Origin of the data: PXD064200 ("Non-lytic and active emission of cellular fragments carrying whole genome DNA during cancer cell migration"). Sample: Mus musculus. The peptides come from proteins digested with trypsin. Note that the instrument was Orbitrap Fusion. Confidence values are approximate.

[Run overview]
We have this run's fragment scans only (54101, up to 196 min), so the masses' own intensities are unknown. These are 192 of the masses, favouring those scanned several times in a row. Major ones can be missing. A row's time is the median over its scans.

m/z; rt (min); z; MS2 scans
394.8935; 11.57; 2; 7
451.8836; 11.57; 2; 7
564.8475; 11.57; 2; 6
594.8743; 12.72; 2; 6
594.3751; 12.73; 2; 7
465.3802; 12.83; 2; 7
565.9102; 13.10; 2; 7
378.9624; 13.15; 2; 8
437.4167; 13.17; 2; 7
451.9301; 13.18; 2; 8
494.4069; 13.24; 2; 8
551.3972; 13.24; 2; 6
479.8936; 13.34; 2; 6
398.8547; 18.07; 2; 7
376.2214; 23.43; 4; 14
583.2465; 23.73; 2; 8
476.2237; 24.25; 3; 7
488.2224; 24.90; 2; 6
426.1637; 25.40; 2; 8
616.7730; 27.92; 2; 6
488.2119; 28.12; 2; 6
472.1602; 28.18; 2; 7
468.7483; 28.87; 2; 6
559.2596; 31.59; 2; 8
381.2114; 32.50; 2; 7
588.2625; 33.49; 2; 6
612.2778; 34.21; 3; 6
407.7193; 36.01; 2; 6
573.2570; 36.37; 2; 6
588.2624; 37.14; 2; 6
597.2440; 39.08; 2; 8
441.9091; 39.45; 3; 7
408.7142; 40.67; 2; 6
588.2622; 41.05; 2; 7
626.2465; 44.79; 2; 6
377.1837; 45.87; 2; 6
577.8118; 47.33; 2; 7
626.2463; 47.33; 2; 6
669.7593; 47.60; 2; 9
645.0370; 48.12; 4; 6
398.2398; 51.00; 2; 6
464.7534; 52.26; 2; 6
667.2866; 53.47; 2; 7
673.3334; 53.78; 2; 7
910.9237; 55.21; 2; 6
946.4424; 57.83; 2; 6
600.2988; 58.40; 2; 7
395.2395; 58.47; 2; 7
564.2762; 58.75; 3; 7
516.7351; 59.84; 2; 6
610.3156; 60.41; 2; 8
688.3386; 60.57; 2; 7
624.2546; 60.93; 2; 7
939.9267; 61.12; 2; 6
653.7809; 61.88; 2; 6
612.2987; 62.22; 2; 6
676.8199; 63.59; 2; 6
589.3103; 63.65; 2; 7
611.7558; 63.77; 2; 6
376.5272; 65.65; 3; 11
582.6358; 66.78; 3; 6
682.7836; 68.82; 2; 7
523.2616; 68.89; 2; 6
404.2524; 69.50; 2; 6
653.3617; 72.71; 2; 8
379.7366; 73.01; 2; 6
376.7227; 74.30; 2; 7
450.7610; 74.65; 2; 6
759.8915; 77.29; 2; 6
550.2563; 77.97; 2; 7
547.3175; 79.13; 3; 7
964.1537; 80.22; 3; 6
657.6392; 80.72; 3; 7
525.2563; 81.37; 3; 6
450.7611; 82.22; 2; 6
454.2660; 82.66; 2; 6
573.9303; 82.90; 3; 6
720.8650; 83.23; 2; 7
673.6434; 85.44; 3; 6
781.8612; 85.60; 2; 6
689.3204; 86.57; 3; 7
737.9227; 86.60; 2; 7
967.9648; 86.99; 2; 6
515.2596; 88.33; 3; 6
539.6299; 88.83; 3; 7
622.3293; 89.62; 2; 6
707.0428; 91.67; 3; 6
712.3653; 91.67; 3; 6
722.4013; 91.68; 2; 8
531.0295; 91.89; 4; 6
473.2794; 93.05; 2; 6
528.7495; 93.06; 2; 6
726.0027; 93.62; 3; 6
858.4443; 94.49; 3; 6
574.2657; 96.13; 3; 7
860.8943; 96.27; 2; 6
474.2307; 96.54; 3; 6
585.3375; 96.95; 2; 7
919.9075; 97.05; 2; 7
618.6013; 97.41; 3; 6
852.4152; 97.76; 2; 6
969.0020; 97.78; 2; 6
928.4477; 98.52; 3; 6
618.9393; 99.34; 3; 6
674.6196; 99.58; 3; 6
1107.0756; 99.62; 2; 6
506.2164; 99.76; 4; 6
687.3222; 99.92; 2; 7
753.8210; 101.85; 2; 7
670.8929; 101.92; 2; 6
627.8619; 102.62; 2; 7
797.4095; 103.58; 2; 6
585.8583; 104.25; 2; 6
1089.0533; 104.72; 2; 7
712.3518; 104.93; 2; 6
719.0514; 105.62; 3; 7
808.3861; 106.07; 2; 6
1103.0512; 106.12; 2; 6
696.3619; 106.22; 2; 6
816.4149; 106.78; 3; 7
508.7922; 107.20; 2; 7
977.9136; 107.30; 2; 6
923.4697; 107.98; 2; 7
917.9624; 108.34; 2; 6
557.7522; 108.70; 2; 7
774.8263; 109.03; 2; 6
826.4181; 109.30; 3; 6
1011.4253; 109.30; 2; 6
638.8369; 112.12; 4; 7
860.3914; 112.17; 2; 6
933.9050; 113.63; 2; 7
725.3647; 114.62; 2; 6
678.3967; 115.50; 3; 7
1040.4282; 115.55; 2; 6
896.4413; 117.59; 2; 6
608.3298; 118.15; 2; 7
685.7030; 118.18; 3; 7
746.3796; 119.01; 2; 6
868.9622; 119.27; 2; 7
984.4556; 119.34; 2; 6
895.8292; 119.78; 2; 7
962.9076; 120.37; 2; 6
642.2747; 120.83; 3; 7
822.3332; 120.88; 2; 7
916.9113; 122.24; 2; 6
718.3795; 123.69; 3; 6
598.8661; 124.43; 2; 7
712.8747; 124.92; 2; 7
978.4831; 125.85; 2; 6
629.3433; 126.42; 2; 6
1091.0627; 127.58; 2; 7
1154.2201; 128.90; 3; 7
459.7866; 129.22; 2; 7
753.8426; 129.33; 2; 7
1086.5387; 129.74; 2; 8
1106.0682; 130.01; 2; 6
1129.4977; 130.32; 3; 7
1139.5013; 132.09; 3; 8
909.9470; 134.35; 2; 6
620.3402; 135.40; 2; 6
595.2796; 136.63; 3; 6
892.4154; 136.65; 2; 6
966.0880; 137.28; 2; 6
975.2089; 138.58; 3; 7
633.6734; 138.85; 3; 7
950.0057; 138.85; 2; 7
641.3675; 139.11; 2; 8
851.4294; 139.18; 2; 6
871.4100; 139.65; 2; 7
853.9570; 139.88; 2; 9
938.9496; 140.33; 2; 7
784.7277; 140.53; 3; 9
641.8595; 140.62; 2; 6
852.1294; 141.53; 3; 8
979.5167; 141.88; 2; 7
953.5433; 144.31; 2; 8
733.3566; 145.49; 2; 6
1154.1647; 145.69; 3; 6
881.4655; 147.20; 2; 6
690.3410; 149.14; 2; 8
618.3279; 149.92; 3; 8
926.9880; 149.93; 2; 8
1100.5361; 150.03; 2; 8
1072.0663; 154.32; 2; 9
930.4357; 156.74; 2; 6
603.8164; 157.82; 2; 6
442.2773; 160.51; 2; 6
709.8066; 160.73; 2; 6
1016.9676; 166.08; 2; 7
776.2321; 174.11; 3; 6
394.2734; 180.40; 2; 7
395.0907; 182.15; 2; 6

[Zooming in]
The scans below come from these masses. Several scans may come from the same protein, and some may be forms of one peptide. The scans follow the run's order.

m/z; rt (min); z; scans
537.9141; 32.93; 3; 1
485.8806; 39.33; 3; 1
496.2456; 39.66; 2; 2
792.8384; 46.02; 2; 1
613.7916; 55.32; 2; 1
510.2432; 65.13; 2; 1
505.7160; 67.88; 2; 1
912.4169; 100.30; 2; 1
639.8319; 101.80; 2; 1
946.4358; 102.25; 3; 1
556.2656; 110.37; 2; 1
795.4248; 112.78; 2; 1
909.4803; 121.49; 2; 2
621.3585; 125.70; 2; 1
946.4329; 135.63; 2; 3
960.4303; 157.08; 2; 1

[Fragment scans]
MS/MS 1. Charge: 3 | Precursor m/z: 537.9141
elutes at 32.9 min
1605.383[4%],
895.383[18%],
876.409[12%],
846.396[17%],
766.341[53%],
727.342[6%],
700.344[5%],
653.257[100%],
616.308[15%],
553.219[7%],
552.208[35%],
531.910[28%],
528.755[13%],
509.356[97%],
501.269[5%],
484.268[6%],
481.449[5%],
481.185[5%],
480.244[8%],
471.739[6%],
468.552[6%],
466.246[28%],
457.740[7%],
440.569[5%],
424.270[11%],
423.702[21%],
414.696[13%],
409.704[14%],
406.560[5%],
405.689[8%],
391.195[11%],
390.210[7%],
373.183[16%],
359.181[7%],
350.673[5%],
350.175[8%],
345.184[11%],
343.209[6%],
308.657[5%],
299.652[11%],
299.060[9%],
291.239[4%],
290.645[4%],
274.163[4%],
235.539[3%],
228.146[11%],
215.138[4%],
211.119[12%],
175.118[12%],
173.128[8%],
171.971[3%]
Candidate: RTDKDTEITC(cm)SER 0.99
Interpreted peaks: y1 (175.118), int. IT (215.138), b5-H2O++ (299.652), b5++ (308.657), b6-H2O++ (350.175), b6++ (359.181), b3 (373.183), y3 (391.195), b7-H2O++ (414.696), b7++ (423.702), b8++ (480.244), prec-H2O+++ (531.910), y4 (552.208), b5 (616.308), y5 (653.257), y6 (766.341), b7 (846.396), y7 (895.383)

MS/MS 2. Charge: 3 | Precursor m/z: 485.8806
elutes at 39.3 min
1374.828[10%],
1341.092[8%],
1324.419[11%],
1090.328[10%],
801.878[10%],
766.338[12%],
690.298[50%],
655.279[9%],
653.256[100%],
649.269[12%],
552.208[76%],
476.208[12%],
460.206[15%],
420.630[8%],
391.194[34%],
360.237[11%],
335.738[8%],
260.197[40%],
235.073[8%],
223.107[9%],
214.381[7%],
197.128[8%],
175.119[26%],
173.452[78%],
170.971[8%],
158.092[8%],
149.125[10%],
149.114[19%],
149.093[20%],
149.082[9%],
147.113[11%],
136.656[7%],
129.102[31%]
Compared with scan 1, the neutral mass is about 156.10 Da lighter. Shared peaks include that scan's y1, y3, y4, y5 and y6. Shifted by that mass: that scan's b5 to 460.206 (b4 here), b7 to 690.298 (b6 here).
Candidate: TDKDTEITC(cm)SER 0.99
Interpreted peaks: y1-NH3 (158.092), y1 (175.119), y3 (391.194), b4 (460.206), y4 (552.208), y5 (653.256), b6 (690.298), y6 (766.338)

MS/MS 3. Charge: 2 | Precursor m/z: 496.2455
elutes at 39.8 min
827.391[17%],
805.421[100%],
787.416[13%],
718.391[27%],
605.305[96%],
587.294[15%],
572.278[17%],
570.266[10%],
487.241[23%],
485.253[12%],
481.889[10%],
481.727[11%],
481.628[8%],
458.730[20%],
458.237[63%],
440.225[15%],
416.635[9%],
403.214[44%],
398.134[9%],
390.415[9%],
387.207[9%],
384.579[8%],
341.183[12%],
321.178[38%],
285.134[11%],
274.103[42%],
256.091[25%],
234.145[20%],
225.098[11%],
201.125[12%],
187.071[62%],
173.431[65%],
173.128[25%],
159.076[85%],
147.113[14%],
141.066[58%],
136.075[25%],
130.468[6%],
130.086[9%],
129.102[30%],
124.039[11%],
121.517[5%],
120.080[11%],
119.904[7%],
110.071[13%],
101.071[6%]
Candidate: GESLFHSSK 0.99
Interpreted peaks: immonium H (110.071), immonium F (120.080), y1-H2O (129.102), y1-NH3 (130.086), y1 (147.113), a2 (159.076), int. SL-CO (173.128), b2 (187.071), int. SL (201.125), int. HS (225.098), y2 (234.145), b3-H2O (256.091), b3 (274.103), int. FH (285.134), y3 (321.178), y7++ (403.214), y4-H2O (440.225), y4 (458.237), y8-H2O++ (458.730), int. SLFH (485.253), prec-H2O++ (487.241), y5-H2O (587.294), y5 (605.305), y6 (718.391), y7-H2O (787.416), y7 (805.421)

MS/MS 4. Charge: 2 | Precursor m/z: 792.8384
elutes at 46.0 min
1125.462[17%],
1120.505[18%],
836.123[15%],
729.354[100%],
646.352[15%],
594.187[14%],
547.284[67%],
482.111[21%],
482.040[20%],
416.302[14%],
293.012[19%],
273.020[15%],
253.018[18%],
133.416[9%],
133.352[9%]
Candidate: SETM(ox)ETEDVPTSSR 0.60; else none of these 0.40
Interpreted peaks: y5 (547.284), y6 (646.352), y10 (1120.505)

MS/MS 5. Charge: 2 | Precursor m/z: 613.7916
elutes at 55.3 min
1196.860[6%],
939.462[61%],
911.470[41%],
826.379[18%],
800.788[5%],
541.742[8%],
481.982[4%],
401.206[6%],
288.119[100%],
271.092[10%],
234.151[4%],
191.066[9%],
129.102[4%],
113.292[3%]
Candidate: SEAMKEM(ox)EKK 0.40; else none of these 0.60
Interpreted peaks: y1-H2O (129.102), b3 (288.119), y7 (939.462)

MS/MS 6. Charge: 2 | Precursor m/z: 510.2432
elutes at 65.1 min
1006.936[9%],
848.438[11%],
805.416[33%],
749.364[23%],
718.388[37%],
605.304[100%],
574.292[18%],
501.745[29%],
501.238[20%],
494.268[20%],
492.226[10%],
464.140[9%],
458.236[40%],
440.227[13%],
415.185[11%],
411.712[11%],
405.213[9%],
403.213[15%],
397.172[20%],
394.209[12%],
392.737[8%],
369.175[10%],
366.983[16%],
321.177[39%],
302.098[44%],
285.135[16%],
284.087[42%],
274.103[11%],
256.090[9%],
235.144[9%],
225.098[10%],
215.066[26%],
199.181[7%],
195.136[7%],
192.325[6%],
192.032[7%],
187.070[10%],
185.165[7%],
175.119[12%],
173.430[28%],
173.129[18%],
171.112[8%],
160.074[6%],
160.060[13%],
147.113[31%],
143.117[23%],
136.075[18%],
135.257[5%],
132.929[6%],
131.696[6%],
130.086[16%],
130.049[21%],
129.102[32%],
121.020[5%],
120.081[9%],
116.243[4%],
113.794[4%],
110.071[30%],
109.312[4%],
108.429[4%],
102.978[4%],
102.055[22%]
Relative to scan 3, this peptide measures about 28.00 Da heavier. Shared peaks include that scan's y1, y3, y4, y5, y6, y7 and y7++. Moved by the same mass: scan 3's b2 to 215.066, b3 to 302.098.
Candidate: (fo)-GESLFHSSK 0.90
Interpreted peaks: immonium E (102.055), immonium H (110.071), immonium F (120.081), y1-H2O (129.102), y1-NH3 (130.086), y1 (147.113), a2 (187.070), b2 (215.066), int. HS (225.098), a3 (274.103), b3-H2O (284.087), int. FH (285.135), b3 (302.098), y3 (321.177), y7-H2O++ (394.209), b4-H2O (397.172), y7++ (403.213), b4 (415.185), y4-H2O (440.227), y4 (458.236), prec-H2O++ (501.238), y5 (605.304), y6 (718.388), y7 (805.416)

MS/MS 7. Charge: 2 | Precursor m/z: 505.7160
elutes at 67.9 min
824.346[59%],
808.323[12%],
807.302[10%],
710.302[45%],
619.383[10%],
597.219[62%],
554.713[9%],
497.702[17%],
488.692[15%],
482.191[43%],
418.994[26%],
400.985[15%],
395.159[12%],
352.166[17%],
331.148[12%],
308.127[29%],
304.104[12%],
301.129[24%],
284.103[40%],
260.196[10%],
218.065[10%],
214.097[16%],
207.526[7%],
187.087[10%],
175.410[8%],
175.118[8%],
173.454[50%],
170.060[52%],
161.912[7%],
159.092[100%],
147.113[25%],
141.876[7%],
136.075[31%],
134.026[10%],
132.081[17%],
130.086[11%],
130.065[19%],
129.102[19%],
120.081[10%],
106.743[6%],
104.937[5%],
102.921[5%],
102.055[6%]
Candidate: WNIDSSC(cm)K 0.99
Interpreted peaks: y1-H2O (129.102), y1-NH3 (130.086), y1 (147.113), immonium W (159.092), b2-NH3 (284.103), b2 (301.129), y2 (308.127), y3 (395.159), y4 (482.191), y5 (597.219), y6 (710.302), y7 (824.346)

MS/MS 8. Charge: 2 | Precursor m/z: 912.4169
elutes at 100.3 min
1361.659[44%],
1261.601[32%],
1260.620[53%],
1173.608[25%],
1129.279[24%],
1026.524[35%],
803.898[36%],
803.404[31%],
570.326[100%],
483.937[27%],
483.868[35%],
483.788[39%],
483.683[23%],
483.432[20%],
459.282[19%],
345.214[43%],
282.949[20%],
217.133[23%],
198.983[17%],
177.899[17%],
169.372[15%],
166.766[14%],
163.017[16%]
Candidate: GC(cm)PFTSFNVQDPQPTK 0.90
Interpreted peaks: y3 (345.214), y5 (570.326), y14++ (803.404), y9 (1026.524), y10 (1173.608), y11 (1260.620), y12 (1361.659)

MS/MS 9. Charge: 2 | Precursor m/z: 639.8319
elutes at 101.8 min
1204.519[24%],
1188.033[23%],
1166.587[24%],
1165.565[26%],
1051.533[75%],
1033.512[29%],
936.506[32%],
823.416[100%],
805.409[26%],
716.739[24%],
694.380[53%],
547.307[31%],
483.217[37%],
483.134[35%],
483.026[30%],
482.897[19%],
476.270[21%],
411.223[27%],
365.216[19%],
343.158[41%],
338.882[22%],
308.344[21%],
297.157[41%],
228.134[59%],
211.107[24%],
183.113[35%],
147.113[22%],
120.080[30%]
Candidate: LNS(fo)IEFADTIK 0.90
Interpreted peaks: immonium F (120.080), y1 (147.113), b2-NH3 (211.107), b2 (228.134), b3 (343.158), y4 (476.270), y5 (547.307), y6 (694.380), y7-H2O (805.409), y7 (823.416), y8 (936.506), y9-H2O (1033.512), y9 (1051.533), y10 (1165.565)

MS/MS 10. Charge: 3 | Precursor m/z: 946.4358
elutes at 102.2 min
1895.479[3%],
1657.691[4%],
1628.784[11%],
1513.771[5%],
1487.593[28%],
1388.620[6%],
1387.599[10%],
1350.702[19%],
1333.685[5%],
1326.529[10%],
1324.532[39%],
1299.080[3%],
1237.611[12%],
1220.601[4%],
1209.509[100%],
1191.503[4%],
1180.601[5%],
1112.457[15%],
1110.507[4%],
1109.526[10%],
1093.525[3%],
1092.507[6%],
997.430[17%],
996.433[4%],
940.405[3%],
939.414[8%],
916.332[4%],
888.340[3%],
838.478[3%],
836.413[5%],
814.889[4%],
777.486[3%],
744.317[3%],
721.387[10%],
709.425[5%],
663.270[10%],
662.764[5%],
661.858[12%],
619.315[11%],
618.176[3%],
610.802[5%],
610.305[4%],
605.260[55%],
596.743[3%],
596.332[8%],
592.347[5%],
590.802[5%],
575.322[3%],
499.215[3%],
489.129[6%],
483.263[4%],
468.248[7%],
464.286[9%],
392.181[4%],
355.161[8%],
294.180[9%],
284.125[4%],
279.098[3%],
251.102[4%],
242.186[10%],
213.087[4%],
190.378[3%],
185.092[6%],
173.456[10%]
Candidate: IKPEGAIQNNDGLYDPDC(cm)DEQGLFK 0.99
Interpreted peaks: int. DP-CO (185.092), int. DP (213.087), b2 (242.186), int. YD-CO (251.102), int. YD (279.098), int. PEG (284.125), y2 (294.180), int. PEGA (355.161), int. LYD (392.181), y4 (464.286), int. PEGAI (468.248), int. DPDC(cm) (489.129), y8++ (499.215), y5-NH3 (575.322), b11++ (590.802), y5 (592.347), b6 (596.332), y10-NH3++ (596.743), y10++ (605.260), b12-H2O++ (610.305), b12-NH3++ (610.802), b12++ (619.315), y11++ (662.764), b7 (709.425), y6 (721.387), y12++ (744.317), b15++ (814.889), y7 (836.413), y8 (997.430), y9 (1112.457), b11 (1180.601), y10-H2O (1191.503), y10 (1209.509), b12-NH3 (1220.601), b12 (1237.611), y11 (1324.532), b13-NH3 (1333.685), b13 (1350.702), y12 (1487.593), b14 (1513.771), b15 (1628.784), y14 (1657.691)

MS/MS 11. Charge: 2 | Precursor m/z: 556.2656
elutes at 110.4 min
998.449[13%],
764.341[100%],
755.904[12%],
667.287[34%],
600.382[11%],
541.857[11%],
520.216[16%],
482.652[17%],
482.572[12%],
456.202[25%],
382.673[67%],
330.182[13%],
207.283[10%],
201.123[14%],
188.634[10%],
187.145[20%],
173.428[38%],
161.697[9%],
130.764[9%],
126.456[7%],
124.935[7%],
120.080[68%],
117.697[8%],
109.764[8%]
Candidate: LSFPFSC(cm)PR 0.99
Interpreted peaks: immonium F (120.080), b2 (201.123), b3-H2O (330.182), y6++ (382.673), y7++ (456.202), y4 (520.216), y5 (667.287), y6 (764.341), y8 (998.449)

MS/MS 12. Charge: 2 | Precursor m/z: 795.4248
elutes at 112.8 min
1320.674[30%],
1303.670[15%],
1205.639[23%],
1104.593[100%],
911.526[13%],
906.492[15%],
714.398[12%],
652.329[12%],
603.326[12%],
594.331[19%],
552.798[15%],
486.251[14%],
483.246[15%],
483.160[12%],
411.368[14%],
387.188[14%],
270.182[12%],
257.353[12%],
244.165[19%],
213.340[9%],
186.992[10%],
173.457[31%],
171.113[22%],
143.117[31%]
Candidate: GLVDTPTGYIESLPK 0.90
Interpreted peaks: a2 (143.117), b2 (171.113), y2 (244.165), b3 (270.182), b5 (486.251), y10++ (552.798), y11++ (603.326), y12-NH3++ (652.329), y8 (906.492), y10 (1104.593), y11 (1205.639), y12 (1320.674)

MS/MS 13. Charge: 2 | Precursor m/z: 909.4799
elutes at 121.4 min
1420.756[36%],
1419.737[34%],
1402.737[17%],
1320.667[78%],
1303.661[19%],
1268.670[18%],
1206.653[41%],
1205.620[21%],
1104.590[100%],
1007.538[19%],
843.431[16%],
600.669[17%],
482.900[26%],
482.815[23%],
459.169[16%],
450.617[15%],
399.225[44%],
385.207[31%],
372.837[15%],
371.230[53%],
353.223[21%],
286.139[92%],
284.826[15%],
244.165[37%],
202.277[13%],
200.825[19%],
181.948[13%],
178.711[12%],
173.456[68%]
Compared with scan 12, this peptide measures about 228.11 Da heavier. Shared peaks include scan 12's y2, y10 and y12. Moved by the same mass: that scan's b2 to 399.225 (b4 here).
Candidate: LDGLVDTPTGYIESLPK 0.90
Interpreted peaks: y2 (244.165), b3 (286.139), a4 (371.230), int. DGLV (385.207), b4 (399.225), y9 (1007.538), y10 (1104.590), y12 (1320.667), y13 (1419.737)

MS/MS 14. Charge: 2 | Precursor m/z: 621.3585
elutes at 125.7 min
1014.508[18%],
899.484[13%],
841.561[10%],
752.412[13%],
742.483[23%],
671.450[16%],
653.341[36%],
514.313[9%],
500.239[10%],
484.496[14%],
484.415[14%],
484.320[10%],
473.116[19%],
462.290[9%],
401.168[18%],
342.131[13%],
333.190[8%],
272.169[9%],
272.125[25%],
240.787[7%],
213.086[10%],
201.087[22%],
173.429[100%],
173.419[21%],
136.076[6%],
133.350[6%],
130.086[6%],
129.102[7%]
Candidate: (fo)-TAAEVAGQLIIK 0.35; else none of these 0.65
Interpreted peaks: y1-H2O (129.102), y1-NH3 (130.086), b2 (201.087), b3 (272.125), b4 (401.168), b5 (500.239), y6 (671.450), y7 (742.483), y8 (841.561)

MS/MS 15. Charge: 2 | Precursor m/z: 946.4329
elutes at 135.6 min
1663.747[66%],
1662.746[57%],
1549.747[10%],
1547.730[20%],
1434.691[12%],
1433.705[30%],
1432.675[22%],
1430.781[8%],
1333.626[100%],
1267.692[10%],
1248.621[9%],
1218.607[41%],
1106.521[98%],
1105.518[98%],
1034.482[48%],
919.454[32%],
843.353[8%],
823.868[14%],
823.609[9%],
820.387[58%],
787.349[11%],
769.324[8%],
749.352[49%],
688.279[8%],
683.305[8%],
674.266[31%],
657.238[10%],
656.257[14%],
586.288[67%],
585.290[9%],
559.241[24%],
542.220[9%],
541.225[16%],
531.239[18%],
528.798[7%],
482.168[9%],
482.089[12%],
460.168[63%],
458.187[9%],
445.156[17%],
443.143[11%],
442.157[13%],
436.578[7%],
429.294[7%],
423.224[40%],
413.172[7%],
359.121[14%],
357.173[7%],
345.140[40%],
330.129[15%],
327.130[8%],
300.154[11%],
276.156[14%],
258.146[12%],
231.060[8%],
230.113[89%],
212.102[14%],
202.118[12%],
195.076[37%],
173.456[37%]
Candidate: TQDDVDIADVAYYFEK 0.99
Interpreted peaks: a2 (202.118), b2-H2O (212.102), b2 (230.113), int. DD (231.060), y2-H2O (258.146), y2 (276.156), int. DIA (300.154), b3-H2O (327.130), int. DDV (330.129), b3 (345.140), int. QDD (359.121), y3 (423.224), b4-H2O (442.157), b4-NH3 (443.143), int. DDVD (445.156), int. QDDV (458.187), b4 (460.168), a5 (531.239), b5-H2O (541.225), b5 (559.241), y4 (586.288), b6-H2O (656.257), b6-NH3 (657.238), b6 (674.266), y5 (749.352), b7 (787.349), y6 (820.387), y7 (919.454), y8 (1034.482), y9 (1105.518), y9 M+1 (1106.521), y10 (1218.607), y11 (1333.626), y13 (1547.730), y14 (1662.746), y14 M+1 (1663.747)

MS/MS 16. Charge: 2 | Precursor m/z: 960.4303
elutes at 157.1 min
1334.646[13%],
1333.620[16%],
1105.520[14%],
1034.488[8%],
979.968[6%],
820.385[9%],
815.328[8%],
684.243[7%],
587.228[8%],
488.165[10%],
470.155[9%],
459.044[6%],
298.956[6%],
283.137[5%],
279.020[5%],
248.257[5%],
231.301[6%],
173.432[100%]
Candidate: (fo)-TQDDVDIADVAYYFEK 0.35; else none of these 0.65
Interpreted peaks: b4-H2O (470.155), b4 (488.165), b5 (587.228), b6-H2O (684.243), b7 (815.328), y6 (820.385), y8 (1034.488), y9 (1105.520), y11 (1333.620)

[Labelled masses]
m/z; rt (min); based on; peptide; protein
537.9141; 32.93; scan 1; RTDKDTEITC(cm)SER; Epcam
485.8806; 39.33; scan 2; TDKDTEITC(cm)SER; Epcam
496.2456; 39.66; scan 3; GESLFHSSK; Epcam
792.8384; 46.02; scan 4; SETM(ox)ETEDVPTSSR (uncertain); Tfrc, if the peptide is right
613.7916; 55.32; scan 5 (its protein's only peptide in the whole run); SEAMKEM(ox)EKK (only a guess); Rock2, if the peptide is right (rests on one peptide)
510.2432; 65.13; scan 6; (fo)-GESLFHSSK; Epcam
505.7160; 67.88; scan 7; WNIDSSC(cm)K; Tfrc
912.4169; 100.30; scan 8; GC(cm)PFTSFNVQDPQPTK; Ptgs2
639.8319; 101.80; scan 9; LNS(fo)IEFADTIK; Tfrc
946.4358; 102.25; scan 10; IKPEGAIQNNDGLYDPDC(cm)DEQGLFK; Epcam
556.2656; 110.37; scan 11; LSFPFSC(cm)PR; Fzd7
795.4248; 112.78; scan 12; GLVDTPTGYIESLPK; Nap1l1
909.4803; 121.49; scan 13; LDGLVDTPTGYIESLPK; Nap1l1
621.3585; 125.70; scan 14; (fo)-TAAEVAGQLIIK (only a guess); Tfrc, if the peptide is right
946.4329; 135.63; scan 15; TQDDVDIADVAYYFEK; Epcam
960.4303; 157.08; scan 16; (fo)-TQDDVDIADVAYYFEK (only a guess); Epcam, if the peptide is right

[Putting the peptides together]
- Scans 1, 2, 3, 6, 10 and 15: 5 peptides of Epithelial cell adhesion molecule (Epcam, Q99JW5). These scans cover residues 82-106, 126-138, 203-218 and 222-230 of its 315 residues. Scan 16 may belong here too.
- Scans 7 and 9: 2 peptides of Transferrin receptor protein 1 (Tfrc, Q62351). These scans cover residues 137-147 and 359-366 of its 763 residues. Scans 4 and 14 may belong here too.
- Scans 12 and 13: 2 peptides of Nucleosome assembly protein 1-like 1 (Nap1l1, P28656). These scans cover residues 56-72 of its 391 residues.